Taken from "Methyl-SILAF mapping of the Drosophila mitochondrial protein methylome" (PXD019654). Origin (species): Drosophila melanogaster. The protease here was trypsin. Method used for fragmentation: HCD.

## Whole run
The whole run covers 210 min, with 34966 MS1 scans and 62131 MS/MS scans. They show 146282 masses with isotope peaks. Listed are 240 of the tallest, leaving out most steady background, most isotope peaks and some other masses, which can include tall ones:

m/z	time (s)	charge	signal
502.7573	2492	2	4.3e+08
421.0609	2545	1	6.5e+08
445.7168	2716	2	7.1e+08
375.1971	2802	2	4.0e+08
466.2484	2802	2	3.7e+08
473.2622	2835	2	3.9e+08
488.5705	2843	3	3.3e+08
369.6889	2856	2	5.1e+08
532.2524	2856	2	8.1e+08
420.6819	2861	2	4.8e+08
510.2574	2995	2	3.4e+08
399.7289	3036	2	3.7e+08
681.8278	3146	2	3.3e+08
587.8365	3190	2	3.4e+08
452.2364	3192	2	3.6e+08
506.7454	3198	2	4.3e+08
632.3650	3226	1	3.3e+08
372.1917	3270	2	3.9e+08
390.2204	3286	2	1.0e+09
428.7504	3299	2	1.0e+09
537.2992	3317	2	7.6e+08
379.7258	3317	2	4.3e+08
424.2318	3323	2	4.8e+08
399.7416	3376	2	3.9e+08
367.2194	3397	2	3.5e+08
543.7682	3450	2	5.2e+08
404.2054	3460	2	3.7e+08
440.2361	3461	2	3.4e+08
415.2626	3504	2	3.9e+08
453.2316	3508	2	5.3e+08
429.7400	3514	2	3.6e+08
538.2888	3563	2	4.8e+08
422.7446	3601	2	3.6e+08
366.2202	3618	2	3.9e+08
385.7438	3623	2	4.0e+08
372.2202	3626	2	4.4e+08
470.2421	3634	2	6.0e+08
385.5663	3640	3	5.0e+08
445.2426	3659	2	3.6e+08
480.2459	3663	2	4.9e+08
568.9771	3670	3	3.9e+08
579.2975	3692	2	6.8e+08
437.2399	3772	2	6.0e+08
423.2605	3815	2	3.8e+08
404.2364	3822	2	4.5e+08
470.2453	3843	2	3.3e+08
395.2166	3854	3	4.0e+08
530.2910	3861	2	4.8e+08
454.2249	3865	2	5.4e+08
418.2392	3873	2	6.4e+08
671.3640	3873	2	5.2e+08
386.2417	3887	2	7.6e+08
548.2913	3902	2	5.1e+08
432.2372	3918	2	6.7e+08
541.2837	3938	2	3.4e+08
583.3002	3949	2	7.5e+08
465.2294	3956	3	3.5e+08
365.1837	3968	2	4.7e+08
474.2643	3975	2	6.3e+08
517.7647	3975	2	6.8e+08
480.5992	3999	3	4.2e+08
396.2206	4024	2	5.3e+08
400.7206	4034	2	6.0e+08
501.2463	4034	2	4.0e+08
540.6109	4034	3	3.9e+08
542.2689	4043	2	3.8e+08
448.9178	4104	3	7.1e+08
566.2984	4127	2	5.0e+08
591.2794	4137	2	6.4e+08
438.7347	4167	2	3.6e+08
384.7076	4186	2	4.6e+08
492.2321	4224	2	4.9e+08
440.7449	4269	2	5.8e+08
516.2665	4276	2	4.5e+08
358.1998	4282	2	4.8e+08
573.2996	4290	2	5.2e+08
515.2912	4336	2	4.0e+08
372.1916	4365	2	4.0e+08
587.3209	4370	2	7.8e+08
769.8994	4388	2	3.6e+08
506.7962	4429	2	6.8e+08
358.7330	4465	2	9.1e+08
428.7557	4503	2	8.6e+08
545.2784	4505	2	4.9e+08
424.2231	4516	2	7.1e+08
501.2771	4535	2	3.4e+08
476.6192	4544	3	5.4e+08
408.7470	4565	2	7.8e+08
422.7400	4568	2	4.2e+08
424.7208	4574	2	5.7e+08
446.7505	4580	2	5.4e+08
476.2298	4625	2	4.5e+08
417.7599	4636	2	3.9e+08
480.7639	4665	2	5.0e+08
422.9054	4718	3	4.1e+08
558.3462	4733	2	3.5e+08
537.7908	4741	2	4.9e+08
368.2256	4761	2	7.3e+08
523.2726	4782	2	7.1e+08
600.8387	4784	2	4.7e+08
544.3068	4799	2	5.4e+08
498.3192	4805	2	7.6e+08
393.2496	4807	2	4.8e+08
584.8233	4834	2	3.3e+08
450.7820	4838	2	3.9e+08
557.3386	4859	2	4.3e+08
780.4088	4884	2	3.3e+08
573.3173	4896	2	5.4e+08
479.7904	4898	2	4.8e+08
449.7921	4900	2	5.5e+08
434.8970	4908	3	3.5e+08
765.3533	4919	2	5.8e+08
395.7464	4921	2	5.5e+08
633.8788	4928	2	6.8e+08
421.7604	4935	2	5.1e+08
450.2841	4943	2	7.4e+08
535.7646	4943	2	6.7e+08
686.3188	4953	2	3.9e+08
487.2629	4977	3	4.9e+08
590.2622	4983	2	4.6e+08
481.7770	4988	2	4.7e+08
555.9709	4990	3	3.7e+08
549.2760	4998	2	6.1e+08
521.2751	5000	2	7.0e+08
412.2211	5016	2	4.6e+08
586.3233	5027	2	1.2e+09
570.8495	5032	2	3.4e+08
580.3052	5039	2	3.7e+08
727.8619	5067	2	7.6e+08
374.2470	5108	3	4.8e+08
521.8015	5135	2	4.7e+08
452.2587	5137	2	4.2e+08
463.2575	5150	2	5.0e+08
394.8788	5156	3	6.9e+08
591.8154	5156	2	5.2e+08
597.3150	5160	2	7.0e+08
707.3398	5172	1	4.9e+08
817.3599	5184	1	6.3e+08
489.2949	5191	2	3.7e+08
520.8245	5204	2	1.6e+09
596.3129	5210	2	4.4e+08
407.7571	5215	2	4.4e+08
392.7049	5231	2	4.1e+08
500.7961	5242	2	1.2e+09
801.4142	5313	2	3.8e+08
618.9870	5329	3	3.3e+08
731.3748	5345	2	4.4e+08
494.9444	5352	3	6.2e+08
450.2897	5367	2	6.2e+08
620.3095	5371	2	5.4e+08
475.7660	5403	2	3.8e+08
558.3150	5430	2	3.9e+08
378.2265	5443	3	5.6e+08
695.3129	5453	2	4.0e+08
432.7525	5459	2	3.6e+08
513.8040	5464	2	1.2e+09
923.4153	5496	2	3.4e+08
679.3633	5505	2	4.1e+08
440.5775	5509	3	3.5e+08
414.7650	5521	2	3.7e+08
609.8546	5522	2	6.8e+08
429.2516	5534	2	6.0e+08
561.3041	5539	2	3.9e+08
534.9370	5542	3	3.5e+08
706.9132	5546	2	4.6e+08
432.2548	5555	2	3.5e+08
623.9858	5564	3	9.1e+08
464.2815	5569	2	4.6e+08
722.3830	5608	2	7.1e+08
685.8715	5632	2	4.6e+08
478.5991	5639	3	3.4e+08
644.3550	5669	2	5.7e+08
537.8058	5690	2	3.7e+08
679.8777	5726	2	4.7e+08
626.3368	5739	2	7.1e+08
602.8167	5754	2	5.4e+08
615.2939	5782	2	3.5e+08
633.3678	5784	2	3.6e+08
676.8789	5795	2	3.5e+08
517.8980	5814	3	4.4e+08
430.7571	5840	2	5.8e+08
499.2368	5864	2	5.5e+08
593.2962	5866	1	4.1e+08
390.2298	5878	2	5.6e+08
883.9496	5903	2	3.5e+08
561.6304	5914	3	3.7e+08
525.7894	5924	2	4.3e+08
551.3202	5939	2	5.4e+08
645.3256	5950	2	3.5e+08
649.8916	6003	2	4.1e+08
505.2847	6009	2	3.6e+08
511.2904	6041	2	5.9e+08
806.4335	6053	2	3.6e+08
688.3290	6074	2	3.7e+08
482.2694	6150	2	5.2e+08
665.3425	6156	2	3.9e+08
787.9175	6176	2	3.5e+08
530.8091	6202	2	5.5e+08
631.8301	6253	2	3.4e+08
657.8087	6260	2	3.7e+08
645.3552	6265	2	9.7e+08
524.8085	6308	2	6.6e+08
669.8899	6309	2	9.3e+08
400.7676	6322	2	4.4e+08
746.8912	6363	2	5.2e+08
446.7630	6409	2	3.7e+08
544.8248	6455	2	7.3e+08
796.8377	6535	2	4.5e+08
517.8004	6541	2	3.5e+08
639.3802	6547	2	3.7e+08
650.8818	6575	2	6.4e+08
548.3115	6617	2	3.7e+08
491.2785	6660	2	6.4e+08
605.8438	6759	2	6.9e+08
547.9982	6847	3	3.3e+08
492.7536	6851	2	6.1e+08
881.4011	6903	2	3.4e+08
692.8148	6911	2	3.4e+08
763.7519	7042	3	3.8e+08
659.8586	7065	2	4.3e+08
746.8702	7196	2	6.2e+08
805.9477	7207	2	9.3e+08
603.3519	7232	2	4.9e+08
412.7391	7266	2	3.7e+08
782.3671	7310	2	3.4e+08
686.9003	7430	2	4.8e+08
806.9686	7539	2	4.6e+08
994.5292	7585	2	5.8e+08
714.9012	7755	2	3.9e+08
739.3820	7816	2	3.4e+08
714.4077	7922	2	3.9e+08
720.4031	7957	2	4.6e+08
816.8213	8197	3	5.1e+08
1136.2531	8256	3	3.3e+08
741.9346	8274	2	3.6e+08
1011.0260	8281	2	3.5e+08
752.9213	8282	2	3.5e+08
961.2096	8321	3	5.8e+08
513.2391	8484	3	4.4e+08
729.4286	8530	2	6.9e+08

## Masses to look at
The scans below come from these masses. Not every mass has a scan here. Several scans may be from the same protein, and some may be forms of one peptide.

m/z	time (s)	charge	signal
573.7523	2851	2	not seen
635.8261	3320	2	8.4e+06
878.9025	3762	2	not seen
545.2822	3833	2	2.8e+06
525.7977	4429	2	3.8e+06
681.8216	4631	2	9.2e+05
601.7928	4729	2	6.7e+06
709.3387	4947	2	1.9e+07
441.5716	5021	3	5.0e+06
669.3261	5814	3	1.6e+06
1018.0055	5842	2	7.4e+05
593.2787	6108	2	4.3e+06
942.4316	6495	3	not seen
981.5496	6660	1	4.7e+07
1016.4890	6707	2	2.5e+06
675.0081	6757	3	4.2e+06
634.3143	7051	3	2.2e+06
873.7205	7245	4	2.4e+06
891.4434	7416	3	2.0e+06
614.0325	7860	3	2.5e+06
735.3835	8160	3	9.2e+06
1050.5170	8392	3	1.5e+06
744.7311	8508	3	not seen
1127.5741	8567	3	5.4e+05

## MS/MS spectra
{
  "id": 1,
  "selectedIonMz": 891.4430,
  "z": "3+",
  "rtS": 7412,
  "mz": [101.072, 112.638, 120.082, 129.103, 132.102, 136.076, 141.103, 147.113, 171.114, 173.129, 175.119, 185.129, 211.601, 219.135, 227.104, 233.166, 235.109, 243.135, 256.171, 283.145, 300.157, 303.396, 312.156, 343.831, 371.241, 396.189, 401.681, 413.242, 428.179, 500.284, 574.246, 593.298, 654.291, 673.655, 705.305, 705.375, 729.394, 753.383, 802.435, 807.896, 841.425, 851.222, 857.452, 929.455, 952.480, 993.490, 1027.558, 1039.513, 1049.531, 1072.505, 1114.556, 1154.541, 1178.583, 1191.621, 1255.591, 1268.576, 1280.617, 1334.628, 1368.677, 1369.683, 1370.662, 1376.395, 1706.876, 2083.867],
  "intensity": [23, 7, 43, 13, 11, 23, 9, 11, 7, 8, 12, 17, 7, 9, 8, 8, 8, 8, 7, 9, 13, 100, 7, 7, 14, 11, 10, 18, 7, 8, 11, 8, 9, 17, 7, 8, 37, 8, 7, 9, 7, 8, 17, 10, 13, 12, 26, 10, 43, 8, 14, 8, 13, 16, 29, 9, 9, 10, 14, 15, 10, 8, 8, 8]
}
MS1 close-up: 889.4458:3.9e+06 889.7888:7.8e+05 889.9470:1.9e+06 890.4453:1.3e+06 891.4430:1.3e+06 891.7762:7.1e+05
Proposed peptides: unassigned

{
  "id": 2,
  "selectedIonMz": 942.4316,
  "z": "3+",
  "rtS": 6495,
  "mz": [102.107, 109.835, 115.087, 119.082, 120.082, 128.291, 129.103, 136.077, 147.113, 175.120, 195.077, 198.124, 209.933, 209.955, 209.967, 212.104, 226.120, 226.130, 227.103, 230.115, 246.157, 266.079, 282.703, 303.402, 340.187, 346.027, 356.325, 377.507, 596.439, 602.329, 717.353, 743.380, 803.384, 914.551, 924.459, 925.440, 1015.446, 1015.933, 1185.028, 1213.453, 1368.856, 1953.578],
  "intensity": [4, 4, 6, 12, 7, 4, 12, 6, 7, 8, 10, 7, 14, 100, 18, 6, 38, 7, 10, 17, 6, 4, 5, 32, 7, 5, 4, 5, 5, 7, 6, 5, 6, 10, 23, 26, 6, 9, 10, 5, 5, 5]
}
Proposed peptides: unassigned

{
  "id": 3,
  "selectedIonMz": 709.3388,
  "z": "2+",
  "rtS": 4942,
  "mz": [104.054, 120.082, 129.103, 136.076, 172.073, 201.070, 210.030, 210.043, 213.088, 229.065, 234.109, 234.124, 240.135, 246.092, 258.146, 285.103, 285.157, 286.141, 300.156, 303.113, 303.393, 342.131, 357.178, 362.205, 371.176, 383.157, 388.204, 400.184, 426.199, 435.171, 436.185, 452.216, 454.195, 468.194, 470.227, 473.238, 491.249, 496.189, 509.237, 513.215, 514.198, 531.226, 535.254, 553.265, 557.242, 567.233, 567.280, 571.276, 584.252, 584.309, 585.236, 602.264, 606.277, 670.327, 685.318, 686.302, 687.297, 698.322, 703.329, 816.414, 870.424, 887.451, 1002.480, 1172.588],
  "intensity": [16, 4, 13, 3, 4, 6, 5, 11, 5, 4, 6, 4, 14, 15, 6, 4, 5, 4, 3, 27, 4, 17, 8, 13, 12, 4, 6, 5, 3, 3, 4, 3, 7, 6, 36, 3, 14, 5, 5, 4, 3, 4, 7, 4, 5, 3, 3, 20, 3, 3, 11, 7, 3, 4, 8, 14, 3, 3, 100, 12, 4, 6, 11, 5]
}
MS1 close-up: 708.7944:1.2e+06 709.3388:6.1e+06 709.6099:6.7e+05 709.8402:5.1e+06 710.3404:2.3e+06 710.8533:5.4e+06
Proposed peptides:
1. MNGLDAIPDEKTN, 99%
Protein: NADH dehydrogenase [ubiquinone] 1 alpha subcomplex subunit 1 (Q8SXW2)
Ions assigned: immonium M = 104.054, NG internal = 172.073, PD internal = 213.088, b(2)-NH3 = 229.065, y(2) = 234.109, EK-H2O internal = 240.135, b(2) = 246.092, EK internal = 258.146, b(3)-H2O = 285.103, NGL internal = 285.157, GLD internal = 286.141, LDA internal = 300.156, b(3) = 303.113, PDE internal = 342.131, GLDA internal = 357.178, y(3) = 362.205, NGLD internal = 400.184, PDEK internal = 470.227, y(4)-H2O = 473.238, y(4) = 491.249, b(5)-H2O = 513.215, b(5)-NH3 = 514.198, b(5) = 531.226, PDEKT internal = 571.276, b(6)-H2O = 584.252, b(6)-NH3 = 585.236, b(6) = 602.264, y(5) = 606.277, y(6)-H2O = 685.318, y(6)-NH3 = 686.302, b(7)-NH3 = 698.322, y(6) = 703.329, y(7) = 816.414, y(8)-NH3 = 870.424, y(8) = 887.451, y(9) = 1002.480, y(11) = 1172.588

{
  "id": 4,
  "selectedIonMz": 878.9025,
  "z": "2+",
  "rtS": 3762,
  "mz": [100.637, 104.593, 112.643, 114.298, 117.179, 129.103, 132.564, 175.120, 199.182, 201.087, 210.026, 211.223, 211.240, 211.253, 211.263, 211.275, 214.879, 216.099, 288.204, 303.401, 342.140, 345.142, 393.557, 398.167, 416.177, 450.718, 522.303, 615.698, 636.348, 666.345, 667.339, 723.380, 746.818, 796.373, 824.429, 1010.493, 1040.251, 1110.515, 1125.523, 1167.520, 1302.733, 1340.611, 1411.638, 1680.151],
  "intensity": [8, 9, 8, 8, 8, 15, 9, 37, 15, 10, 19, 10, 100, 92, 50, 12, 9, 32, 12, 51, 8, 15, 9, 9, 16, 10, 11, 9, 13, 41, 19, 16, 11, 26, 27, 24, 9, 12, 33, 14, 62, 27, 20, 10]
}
Proposed peptides:
1. NTEASQDGETSNYAIR isolated at M+1, 99%
Protein: ATP-dependent RNA helicase SUV3 homolog, mitochondrial (Suv3, Q9VN03)
Ions assigned: y(1) = 175.120, b(2) = 216.099, y(2) = 288.204, b(3) = 345.142, b(4)-H2O = 398.167, b(4) = 416.177, y(4) = 522.303, y(5) = 636.348, y(6) = 723.380, y(7) = 824.429, y(9) = 1010.493, y(10) = 1125.523, y(12) = 1340.611, y(13) = 1411.638

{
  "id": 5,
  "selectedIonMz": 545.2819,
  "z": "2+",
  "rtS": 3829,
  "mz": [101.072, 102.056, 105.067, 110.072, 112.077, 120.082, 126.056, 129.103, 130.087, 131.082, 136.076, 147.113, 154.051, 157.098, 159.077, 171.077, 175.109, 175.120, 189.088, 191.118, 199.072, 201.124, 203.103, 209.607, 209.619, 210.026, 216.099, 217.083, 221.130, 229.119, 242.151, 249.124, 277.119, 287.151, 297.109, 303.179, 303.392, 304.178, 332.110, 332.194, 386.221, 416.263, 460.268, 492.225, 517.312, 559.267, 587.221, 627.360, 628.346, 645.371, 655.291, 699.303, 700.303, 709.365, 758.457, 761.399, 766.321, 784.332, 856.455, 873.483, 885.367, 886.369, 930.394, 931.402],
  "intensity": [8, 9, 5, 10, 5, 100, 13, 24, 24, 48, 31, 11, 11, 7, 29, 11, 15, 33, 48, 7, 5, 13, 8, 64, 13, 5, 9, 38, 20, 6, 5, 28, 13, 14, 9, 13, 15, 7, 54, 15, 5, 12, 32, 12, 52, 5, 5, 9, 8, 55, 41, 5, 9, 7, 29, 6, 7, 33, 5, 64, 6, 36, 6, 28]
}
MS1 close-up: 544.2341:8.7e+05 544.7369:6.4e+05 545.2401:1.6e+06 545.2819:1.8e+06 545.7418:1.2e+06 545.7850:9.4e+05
Proposed peptides:
1. SEDLQTLQR, 99%
Protein: ATP-dependent RNA helicase SUV3 homolog, mitochondrial (Suv3, Q9VN03)
Ions assigned: immonium Q = 101.072, immonium E = 102.056, y(1) = 175.120, a(2) = 189.088, b(2)-H2O = 199.072, b(2) = 217.083, y(2) = 303.179, b(3) = 332.110, y(3) = 416.263, y(4) = 517.312, y(5)-H2O = 627.360, y(5)-NH3 = 628.346, y(5) = 645.371, y(6) = 758.457, y(7)-NH3 = 856.455, y(7) = 873.483
Apparently also in the isolation window: SAFEYC[+57.0215]GQK, 2+, precursor 545.24. Ions: y(1) = 147.113, b(2) = 159.077, y(3) = 332.194, y(4) = 492.225, y(5) = 655.291, y(6) = 784.332, y(7) = 931.402

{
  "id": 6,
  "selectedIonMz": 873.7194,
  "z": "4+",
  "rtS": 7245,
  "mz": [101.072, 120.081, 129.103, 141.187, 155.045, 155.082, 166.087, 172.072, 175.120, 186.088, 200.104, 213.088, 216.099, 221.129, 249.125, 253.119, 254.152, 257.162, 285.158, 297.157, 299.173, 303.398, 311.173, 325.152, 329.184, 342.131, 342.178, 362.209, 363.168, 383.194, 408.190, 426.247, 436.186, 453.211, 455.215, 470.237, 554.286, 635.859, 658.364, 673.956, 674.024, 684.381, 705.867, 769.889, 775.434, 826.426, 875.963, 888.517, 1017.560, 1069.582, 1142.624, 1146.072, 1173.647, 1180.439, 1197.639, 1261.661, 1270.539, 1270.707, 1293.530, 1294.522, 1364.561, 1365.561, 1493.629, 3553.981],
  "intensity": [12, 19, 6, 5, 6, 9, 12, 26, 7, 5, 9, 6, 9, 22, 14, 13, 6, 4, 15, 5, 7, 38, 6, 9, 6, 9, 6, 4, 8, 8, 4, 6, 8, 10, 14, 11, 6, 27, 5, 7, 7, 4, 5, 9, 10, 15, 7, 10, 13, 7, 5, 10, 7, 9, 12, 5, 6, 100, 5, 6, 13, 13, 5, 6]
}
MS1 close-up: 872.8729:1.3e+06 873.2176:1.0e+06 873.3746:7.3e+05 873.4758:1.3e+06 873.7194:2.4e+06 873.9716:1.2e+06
Proposed peptides: no confident match

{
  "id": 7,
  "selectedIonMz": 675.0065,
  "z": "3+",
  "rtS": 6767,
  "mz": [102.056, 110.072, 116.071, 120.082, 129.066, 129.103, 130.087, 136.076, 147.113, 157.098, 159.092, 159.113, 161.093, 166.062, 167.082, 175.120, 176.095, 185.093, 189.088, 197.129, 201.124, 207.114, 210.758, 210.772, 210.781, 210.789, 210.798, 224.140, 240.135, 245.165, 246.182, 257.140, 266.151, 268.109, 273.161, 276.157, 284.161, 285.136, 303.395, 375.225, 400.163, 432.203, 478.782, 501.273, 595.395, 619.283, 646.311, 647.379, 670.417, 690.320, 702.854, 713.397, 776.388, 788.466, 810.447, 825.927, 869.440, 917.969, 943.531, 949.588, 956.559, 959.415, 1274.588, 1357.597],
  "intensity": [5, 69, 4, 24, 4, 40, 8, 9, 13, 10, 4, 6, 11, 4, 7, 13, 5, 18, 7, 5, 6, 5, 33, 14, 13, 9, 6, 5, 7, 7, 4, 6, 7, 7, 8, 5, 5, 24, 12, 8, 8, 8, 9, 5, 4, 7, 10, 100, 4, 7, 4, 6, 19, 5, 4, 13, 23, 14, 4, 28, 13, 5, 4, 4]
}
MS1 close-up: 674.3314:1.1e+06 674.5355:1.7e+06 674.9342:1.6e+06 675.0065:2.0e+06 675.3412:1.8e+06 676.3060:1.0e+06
Proposed peptides:
1. TSPSVFIPRPETEEFMR, 90%
Protein: peptide chain release factor N(5)-glutamine methyltransferase (HemK1, Q95R65)
Ions assigned: immonium E = 102.056, immonium F = 120.082, a(2) = 161.093, y(1) = 175.120, b(2) = 189.088, y(10)²⁺ = 646.311, y(11)²⁺ = 702.854, y(12)²⁺ = 776.388, y(13)²⁺ = 825.927, y(14)²⁺ = 869.440, y(15)²⁺ = 917.969, y(10)-NH3 = 1274.588

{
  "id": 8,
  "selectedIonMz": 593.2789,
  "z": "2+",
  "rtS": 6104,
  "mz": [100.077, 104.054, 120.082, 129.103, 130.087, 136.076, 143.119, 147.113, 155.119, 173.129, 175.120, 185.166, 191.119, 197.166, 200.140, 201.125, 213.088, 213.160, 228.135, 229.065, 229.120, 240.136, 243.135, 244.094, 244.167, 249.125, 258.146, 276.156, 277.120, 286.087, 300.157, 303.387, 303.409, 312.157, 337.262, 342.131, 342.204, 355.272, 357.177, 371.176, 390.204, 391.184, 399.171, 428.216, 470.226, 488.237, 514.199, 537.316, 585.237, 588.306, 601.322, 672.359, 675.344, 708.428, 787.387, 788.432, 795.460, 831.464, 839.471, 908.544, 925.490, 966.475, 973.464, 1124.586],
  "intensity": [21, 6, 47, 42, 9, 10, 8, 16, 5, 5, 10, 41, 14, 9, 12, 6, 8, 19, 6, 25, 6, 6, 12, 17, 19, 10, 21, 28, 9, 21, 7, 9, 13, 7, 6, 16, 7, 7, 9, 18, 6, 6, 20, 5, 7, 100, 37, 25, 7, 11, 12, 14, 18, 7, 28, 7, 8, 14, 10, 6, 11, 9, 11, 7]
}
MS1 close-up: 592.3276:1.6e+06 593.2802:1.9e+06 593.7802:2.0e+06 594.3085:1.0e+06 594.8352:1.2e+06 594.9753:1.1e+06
Proposed peptides:
1. MN[-17.0265]GLDAIPDEK, 70%
Protein: NADH dehydrogenase [ubiquinone] 1 alpha subcomplex subunit 1 (Q8SXW2), if the peptide is right
Ions assigned: immonium M = 104.054, y(1)-H2O = 129.103, y(1)-NH3 = 130.087, y(1) = 147.113, b(2) = 229.065, y(2)-H2O = 258.146, y(2) = 276.156, b(3) = 286.087, LDA internal = 300.157, PDE internal = 342.131, GLDA internal = 357.177, a(4) = 371.176, y(3) = 391.184, b(4) = 399.171, y(4)-H2O = 470.226, y(4) = 488.237, b(5) = 514.199, b(6) = 585.237, y(5) = 601.322, y(6) = 672.359, y(7) = 787.387

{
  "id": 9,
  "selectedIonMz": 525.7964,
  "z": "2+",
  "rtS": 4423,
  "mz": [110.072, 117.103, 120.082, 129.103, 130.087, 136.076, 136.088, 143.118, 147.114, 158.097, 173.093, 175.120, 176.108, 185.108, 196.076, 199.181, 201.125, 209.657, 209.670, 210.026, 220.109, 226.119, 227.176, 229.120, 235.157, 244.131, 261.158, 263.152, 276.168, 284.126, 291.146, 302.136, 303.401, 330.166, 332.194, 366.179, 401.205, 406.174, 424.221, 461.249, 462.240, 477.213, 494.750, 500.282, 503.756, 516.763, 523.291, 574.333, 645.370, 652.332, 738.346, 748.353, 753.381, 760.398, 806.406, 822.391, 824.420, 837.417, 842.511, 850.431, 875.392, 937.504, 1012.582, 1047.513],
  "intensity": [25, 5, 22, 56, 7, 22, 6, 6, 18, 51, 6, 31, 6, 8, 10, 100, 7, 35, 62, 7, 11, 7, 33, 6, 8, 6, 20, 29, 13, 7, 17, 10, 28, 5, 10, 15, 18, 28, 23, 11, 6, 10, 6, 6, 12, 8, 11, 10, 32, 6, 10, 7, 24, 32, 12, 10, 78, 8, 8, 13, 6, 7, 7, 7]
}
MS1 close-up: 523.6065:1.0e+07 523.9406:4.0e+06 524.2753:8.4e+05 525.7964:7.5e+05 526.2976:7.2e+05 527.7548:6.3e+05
Proposed peptides:
1. LLATEVYNK, 99%
Protein: ATP-dependent RNA helicase SUV3 homolog, mitochondrial (Suv3, Q9VN03)
Ions assigned: y(1)-H2O = 129.103, y(1)-NH3 = 130.087, immonium Y = 136.076, y(1) = 147.114, a(2) = 199.181, b(2) = 227.176, y(2)-NH3 = 244.131, y(2) = 261.158, ATE-H2O internal = 284.126, ATE internal = 302.136, TEV internal = 330.166, ATEV internal = 401.205, y(3) = 424.221, y(4) = 523.291, y(5) = 652.332, y(6) = 753.381, y(7)-H2O = 806.406, y(7) = 824.420, y(8) = 937.504

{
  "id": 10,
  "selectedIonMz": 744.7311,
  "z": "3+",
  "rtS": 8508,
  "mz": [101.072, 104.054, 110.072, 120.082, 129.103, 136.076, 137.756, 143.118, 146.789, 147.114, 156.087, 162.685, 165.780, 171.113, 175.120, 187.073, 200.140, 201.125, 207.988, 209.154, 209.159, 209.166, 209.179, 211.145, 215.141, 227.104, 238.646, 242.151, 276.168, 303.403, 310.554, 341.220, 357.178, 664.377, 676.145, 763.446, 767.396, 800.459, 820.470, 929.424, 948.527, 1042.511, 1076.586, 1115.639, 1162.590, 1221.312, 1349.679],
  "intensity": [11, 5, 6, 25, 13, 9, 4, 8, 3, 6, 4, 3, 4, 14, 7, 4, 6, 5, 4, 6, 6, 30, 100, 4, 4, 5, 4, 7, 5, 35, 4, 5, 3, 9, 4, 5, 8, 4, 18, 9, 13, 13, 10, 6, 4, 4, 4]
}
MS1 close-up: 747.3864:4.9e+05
Proposed peptides:
1. DAQKELDEIIQQGVFQITR isolated at M+1, 99%
Protein: ATP-dependent RNA helicase SUV3 homolog, mitochondrial (Suv3, Q9VN03)
Ions assigned: immonium Q = 101.072, immonium F = 120.082, y(1) = 175.120, b(2) = 187.073, y(2) = 276.168, y(5) = 664.377, y(6) = 763.446, y(7) = 820.470, b(8) = 929.424, y(8) = 948.527, b(9) = 1042.511, y(9) = 1076.586

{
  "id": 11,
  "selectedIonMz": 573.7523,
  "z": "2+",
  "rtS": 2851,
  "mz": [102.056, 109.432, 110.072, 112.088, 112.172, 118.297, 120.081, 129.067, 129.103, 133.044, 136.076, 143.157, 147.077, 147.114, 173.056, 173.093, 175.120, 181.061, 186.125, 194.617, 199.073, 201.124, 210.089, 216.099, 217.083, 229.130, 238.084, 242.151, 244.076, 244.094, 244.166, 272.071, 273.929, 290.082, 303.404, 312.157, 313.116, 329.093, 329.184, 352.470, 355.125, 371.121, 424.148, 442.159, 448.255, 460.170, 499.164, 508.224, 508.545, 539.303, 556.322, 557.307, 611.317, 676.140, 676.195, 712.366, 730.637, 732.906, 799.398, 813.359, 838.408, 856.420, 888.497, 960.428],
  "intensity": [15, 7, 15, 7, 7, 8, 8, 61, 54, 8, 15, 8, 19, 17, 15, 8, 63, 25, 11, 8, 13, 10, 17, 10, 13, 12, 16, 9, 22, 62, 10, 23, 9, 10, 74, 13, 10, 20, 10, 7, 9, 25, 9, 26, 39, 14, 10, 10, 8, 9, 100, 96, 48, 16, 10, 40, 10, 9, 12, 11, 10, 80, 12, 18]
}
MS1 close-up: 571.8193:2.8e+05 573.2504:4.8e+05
Proposed peptides:
1. EC[+57.0215]GSTYSSVR isolated at M+1, 99%
Protein: LP08709p (DmelL1, Q9VB88)
Ions assigned: a(1) = 102.056, immonium R-NH3 = 112.088, immonium C(cam) = 133.044, immonium Y = 136.076, y(1) = 175.120, b(2)-H2O = 272.071, b(2) = 290.082, b(3)-H2O = 329.093, y(4) = 448.255, y(5) = 611.317, y(6) = 712.366, y(7) = 799.398, y(8)-H2O = 838.408, y(8) = 856.420

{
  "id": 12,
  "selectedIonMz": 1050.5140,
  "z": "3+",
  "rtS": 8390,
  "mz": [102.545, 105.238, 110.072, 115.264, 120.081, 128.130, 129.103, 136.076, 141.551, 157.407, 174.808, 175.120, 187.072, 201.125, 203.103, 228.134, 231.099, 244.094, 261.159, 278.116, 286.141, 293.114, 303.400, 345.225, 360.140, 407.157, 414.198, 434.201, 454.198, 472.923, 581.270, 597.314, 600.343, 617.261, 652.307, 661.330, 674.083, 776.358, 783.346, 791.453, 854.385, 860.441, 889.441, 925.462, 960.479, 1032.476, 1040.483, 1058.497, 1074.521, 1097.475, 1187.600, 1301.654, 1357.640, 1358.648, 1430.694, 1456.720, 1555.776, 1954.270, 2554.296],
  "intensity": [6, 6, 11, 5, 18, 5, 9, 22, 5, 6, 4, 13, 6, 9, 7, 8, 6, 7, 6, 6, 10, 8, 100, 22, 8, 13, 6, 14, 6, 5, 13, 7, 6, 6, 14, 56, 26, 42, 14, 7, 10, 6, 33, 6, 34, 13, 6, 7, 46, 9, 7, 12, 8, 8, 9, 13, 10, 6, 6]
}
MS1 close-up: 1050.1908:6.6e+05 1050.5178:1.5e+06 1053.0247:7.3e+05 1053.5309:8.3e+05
Proposed peptides:
1. TEEFQFLHPEVVVYENLNALDGGSDGLR isolated at M+1, 98%
Protein: peptide chain release factor N(5)-glutamine methyltransferase (HemK1, Q95R65)
Ions assigned: immonium H = 110.072, immonium F = 120.081, immonium Y = 136.076, y(1) = 175.120, a(2) = 203.103, NL internal = 228.134, b(2) = 231.099, EN internal = 244.094, FL internal = 261.159, LDG internal = 286.141, YE internal = 293.114, y(3) = 345.225, b(3) = 360.140, YEN internal = 407.157, NALD internal = 414.198, b(5)-H2O = 617.261, y(7) = 661.330, y(8) = 776.358, y(9) = 889.441, y(10) = 960.479, b(8) = 1032.476, y(11) = 1074.521, y(12) = 1187.600, y(13) = 1301.654, b(11) = 1357.640, b(11) 13C = 1358.648, y(14) = 1430.694, b(12) = 1456.720, b(13) = 1555.776

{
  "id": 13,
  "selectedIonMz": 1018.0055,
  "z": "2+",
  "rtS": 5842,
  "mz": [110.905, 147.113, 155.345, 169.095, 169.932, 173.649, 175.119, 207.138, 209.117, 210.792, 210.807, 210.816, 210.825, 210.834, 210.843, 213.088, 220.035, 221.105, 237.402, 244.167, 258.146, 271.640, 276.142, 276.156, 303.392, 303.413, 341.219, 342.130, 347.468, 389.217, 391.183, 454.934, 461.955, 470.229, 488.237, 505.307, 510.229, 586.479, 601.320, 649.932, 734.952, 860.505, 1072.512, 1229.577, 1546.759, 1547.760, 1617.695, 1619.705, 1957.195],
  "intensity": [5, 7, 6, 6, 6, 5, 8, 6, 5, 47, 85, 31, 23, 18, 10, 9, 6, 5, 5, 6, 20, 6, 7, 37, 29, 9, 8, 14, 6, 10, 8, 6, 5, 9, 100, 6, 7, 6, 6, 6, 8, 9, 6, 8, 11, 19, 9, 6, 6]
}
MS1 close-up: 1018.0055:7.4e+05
Proposed peptides:
1. LTDNPYKMNGLDAIPDEK isolated at M+1, 75%
2. LTDNPYKMN[+0.9840]GLDAIPDEK, 10%
Protein: NADH dehydrogenase [ubiquinone] 1 alpha subcomplex subunit 1 (Q8SXW2)
Ions assigned for the first candidate: y(1) = 147.113, y(2)-H2O = 258.146, y(2) = 276.156, PDE internal = 342.130, PYK internal = 389.217, y(3) = 391.183, y(4)-H2O = 470.229, y(4) = 488.237, y(5) = 601.320, b(14) = 1546.759, b(14) 13C = 1547.760

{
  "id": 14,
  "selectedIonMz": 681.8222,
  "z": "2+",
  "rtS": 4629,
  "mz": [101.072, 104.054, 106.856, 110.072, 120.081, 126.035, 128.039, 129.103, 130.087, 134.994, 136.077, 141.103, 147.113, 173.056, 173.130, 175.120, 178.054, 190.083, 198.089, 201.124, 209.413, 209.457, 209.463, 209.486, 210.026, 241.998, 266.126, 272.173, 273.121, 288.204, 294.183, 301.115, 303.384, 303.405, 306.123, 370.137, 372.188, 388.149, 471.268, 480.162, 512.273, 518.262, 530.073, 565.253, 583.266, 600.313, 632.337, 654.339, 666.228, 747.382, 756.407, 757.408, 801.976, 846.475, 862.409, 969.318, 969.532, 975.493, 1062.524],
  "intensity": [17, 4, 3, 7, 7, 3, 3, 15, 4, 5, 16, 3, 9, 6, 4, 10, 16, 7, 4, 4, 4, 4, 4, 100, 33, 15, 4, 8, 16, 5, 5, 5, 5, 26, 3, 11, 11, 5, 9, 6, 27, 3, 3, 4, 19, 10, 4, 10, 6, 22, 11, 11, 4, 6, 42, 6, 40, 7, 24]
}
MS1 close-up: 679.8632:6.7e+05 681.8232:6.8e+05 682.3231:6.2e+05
Proposed peptides:
1. DGQSIDFEAQPR, 99%
Protein: Neuroglian (Nrg, P20241)
Ions assigned: immonium Q = 101.072, immonium F = 120.081, b(2) = 173.056, y(1) = 175.120, y(2) = 272.173, a(3) = 273.121, b(3) = 301.115, b(4)-H2O = 370.137, b(4) = 388.149, y(4) = 471.268, y(5) = 600.313, y(6) = 747.382, y(7) = 862.409, y(8) = 975.493, y(9) = 1062.524

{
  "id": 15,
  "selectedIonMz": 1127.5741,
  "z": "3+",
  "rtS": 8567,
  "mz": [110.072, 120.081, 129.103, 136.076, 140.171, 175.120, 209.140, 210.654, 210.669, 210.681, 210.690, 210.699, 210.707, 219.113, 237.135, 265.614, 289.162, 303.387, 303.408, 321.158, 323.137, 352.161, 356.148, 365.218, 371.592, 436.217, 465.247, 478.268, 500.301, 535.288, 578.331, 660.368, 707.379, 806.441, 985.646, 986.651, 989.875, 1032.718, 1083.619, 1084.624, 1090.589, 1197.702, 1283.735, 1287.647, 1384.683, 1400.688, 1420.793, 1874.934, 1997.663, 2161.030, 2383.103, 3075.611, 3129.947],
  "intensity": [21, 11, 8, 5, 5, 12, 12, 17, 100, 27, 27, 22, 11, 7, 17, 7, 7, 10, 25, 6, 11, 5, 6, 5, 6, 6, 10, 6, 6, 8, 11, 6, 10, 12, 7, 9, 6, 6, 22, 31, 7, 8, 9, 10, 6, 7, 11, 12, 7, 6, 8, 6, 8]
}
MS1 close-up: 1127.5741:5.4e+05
Proposed peptides:
1. HVDLLEVGC[+57.0215]GSGAMSLSMLHSLPQVVATAIER isolated at M+3, 90%
Protein: peptide chain release factor N(5)-glutamine methyltransferase (HemK1, Q95R65)
Ions assigned: immonium H = 110.072, y(1) = 175.120, a(2) = 209.140, b(2) = 237.135, b(3) = 352.161, b(4) = 465.247, b(5) = 578.331, y(6) = 660.368, b(6) = 707.379, b(7) = 806.441, y(10) = 1083.619, y(10) 13C = 1084.624, y(12) = 1283.735, y(27)²⁺ = 1400.688, y(13) = 1420.793

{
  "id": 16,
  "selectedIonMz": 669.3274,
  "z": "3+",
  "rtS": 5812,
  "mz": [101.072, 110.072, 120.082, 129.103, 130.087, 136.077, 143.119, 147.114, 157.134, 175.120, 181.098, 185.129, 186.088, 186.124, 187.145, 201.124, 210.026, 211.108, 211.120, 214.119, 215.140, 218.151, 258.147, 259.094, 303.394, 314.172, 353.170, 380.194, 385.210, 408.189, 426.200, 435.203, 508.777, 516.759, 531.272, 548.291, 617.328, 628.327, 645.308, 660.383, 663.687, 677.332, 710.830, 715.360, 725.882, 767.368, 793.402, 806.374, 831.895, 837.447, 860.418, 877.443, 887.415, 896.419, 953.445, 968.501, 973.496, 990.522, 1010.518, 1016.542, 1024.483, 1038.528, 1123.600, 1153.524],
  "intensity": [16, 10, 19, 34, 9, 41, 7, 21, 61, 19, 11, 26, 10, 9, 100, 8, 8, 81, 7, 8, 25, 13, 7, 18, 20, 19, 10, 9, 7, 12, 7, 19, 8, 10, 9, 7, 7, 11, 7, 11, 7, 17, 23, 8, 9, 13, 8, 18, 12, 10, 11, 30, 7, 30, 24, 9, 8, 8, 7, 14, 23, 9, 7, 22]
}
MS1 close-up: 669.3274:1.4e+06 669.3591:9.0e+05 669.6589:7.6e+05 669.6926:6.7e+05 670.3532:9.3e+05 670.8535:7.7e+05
Proposed peptides:
1. TIEEIMAADQEDESLRR, 99%
Protein: Rho GDP-dissociation inhibitor 3 (RhoGDI, Q9VW59)
Ions assigned: immonium Q = 101.072, y(1) = 175.120, a(2) = 187.145, b(2) = 215.140, y(8)²⁺ = 516.759, y(11)²⁺ = 645.308, y(5) = 660.383, y(12)²⁺ = 710.830, y(13)²⁺ = 767.368, y(14)²⁺ = 831.895, y(15)²⁺ = 896.419

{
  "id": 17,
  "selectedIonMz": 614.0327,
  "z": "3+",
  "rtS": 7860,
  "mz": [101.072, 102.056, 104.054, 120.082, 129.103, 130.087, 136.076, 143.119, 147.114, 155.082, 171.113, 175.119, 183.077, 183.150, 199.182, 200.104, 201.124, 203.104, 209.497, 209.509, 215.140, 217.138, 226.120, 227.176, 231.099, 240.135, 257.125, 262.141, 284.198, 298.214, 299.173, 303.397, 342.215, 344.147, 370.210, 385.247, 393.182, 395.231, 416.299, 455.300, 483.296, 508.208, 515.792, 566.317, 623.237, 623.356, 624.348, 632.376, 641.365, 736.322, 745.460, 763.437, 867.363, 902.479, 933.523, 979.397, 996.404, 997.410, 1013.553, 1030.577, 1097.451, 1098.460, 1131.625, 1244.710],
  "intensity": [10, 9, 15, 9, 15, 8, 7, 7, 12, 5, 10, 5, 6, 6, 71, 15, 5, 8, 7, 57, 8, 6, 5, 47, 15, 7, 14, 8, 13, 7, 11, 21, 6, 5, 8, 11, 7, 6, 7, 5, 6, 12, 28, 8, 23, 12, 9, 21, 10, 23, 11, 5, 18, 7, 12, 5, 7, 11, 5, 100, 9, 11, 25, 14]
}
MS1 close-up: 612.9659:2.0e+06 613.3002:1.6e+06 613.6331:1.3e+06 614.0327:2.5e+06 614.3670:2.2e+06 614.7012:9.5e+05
Proposed peptides:
1. LLAQGLLTPGMLSELRK, 99%
Protein: ATP-dependent RNA helicase SUV3 homolog, mitochondrial (Suv3, Q9VN03)
Ions assigned: immonium Q = 101.072, immonium E = 102.056, immonium M = 104.054, y(1)-H2O = 129.103, y(1)-NH3 = 130.087, GL-CO internal = 143.119, y(1) = 147.114, PG internal = 155.082, GL internal = 171.113, a(2) = 199.182, AQ internal = 200.104, LS internal = 201.124, LT internal = 215.140, b(2) = 227.176, AQG internal = 257.125, GLL internal = 284.198, b(3) = 298.214, QGL internal = 299.173, LAQG internal = 370.210, GLLT internal = 385.247, y(3) = 416.299, a(5) = 455.300, b(5) = 483.296, y(9)²⁺ = 515.792, y(10)²⁺ = 566.317, y(5) = 632.376, y(6) = 745.460, y(8) = 933.523, y(9)-NH3 = 1013.553, y(9) = 1030.577, y(10) = 1131.625, y(11) = 1244.710
Apparently also in the isolation window: QKIEAAVTEMIDDMDK, 3+, precursor 612.97. Ions: y(2) = 262.141, y(3) = 393.182, y(4) = 508.208, y(5) = 623.237, b(6) = 641.365, y(6) = 736.322, y(7) = 867.363, y(8) = 996.404, y(9) = 1097.451

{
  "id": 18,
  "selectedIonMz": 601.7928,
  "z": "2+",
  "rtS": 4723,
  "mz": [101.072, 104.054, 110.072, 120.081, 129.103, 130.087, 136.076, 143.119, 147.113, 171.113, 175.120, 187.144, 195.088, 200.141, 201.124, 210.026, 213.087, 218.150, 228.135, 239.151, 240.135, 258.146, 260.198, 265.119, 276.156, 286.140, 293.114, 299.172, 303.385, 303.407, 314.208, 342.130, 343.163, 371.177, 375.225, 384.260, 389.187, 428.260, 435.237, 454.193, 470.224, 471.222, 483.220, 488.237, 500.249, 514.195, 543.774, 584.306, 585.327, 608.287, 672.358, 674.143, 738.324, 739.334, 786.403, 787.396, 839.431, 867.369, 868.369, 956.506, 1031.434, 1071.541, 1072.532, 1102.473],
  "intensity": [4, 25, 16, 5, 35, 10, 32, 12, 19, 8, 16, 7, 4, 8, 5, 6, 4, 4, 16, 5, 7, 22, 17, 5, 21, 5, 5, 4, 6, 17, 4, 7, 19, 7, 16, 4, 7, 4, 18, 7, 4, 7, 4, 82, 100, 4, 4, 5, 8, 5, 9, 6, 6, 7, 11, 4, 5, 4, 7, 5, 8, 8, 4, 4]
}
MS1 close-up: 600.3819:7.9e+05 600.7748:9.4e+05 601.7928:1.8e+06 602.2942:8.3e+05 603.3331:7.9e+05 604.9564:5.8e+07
Against scan 3, this peptide measures about 215.09 Da lighter. Moved by the same mass: scan 3's y(3) to 147.113 (y(1) here), y(4) to 276.156 (y(2) here), y(6) to 488.237 (y(4) here), y(8) to 672.358 (y(6) here).
Proposed peptides:
1. MNGLDAIPDEK, 99%
Protein: NADH dehydrogenase [ubiquinone] 1 alpha subcomplex subunit 1 (Q8SXW2)
Ions assigned: immonium M = 104.054, y(1)-H2O = 129.103, y(1)-NH3 = 130.087, y(1) = 147.113, y(2)-H2O = 258.146, y(2) = 276.156, GLD internal = 286.140, PDE internal = 342.130, y(4)-H2O = 470.224, y(4) = 488.237, b(5)-NH3 = 514.195, y(6) = 672.358, y(10) = 1071.541

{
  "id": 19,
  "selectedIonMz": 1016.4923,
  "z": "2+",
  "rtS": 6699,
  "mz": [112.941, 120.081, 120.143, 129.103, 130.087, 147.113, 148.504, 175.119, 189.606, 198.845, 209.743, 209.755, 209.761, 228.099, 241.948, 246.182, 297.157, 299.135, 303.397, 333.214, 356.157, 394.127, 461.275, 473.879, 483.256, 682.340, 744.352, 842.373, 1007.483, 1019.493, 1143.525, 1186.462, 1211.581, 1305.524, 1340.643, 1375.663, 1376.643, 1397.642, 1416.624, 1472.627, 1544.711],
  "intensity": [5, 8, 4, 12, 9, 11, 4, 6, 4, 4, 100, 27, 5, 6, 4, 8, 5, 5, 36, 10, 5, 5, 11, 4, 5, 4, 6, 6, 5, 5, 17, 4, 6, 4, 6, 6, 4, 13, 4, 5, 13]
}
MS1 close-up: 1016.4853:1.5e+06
Proposed peptides: none found

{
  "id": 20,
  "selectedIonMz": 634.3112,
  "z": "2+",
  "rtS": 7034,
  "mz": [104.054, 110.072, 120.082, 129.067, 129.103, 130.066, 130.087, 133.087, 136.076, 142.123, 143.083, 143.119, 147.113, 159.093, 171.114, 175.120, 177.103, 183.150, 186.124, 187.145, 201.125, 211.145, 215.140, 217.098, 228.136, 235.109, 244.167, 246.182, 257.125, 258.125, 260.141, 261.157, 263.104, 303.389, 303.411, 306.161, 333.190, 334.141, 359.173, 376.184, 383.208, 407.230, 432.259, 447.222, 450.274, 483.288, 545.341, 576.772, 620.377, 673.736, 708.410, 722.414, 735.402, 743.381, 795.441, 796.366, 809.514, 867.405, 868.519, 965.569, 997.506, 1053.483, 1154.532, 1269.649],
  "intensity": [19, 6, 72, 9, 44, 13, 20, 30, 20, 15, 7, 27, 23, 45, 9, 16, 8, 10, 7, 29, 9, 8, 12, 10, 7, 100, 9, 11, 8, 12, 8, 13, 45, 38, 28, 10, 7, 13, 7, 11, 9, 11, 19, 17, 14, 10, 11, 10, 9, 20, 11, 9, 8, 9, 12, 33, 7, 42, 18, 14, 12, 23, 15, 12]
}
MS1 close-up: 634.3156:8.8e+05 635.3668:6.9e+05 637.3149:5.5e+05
Proposed peptides:
1. ITWAYWADGGK, 99%
Protein: lysozyme (l(2)k04810, Q7JYZ0)
Ions assigned: y(1)-H2O = 129.103, y(1)-NH3 = 130.087, immonium Y = 136.076, y(1) = 147.113, immonium W = 159.093, y(2)-H2O = 186.124, a(2) = 187.145, b(2) = 215.140, y(3) = 261.157, TWA internal = 359.173, y(4) = 376.184, b(3)-H2O = 383.208, y(5) = 447.222, y(7) = 796.366, y(8) = 867.405, y(9) = 1053.483, y(10) = 1154.532

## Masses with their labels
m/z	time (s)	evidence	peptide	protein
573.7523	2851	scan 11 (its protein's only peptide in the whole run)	EC[+57.0215]GSTYSSVR isolated at M+1	DmelL1 (rests on one peptide)
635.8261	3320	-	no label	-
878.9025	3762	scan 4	NTEASQDGETSNYAIR isolated at M+1	Suv3
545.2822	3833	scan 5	SEDLQTLQR	Suv3
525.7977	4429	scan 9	LLATEVYNK	Suv3
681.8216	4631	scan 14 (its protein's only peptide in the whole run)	DGQSIDFEAQPR	Nrg (rests on one peptide)
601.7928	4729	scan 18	MNGLDAIPDEK	NADH dehydrogenase [ubiquinone] 1 alpha subcomplex subunit 1 (Q8SXW2)
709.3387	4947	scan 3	MNGLDAIPDEKTN	NADH dehydrogenase [ubiquinone] 1 alpha subcomplex subunit 1 (Q8SXW2)
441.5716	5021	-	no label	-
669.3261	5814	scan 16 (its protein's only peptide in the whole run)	TIEEIMAADQEDESLRR	RhoGDI (rests on one peptide)
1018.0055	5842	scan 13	LTDNPYKMNGLDAIPDEK isolated at M+1 (uncertain)	NADH dehydrogenase [ubiquinone] 1 alpha subcomplex subunit 1 (Q8SXW2)
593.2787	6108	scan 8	MN[-17.0265]GLDAIPDEK (uncertain)	NADH dehydrogenase [ubiquinone] 1 alpha subcomplex subunit 1 (Q8SXW2), if the peptide is right
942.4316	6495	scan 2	no label	-
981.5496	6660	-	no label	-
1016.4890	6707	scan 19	no label	-
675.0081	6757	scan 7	TSPSVFIPRPETEEFMR	HemK1
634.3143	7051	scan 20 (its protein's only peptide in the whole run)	ITWAYWADGGK	lysozyme (Q7JYZ0) (rests on one peptide)
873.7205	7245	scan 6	no label	-
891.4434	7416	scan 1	no label	-
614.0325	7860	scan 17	LLAQGLLTPGMLSELRK	Suv3
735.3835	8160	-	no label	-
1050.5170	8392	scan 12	TEEFQFLHPEVVVYENLNALDGGSDGLR isolated at M+1	HemK1
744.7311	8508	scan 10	DAQKELDEIIQQGVFQITR isolated at M+1	Suv3
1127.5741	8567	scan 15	HVDLLEVGC[+57.0215]GSGAMSLSMLHSLPQVVATAIER isolated at M+3	HemK1

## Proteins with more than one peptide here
- Scans 3, 13 and 18: 3 peptides of NADH dehydrogenase [ubiquinone] 1 alpha subcomplex subunit 1 (Q8SXW2). These scans cover residues 54-73 of its 73 residues. Scan 8 may belong here too.
- Scans 4, 5, 9, 10 and 17: 5 peptides of ATP-dependent RNA helicase SUV3 homolog, mitochondrial (Suv3, Q9VN03). These scans cover residues 222-230, 475-483, 645-663, 667-682 and 704-720 of its 763 residues.
- Scans 7, 12 and 15: 3 peptides of peptide chain release factor N(5)-glutamine methyltransferase (HemK1, Q95R65). These scans cover residues 124-140, 151-182 and 237-264 of its 328 residues.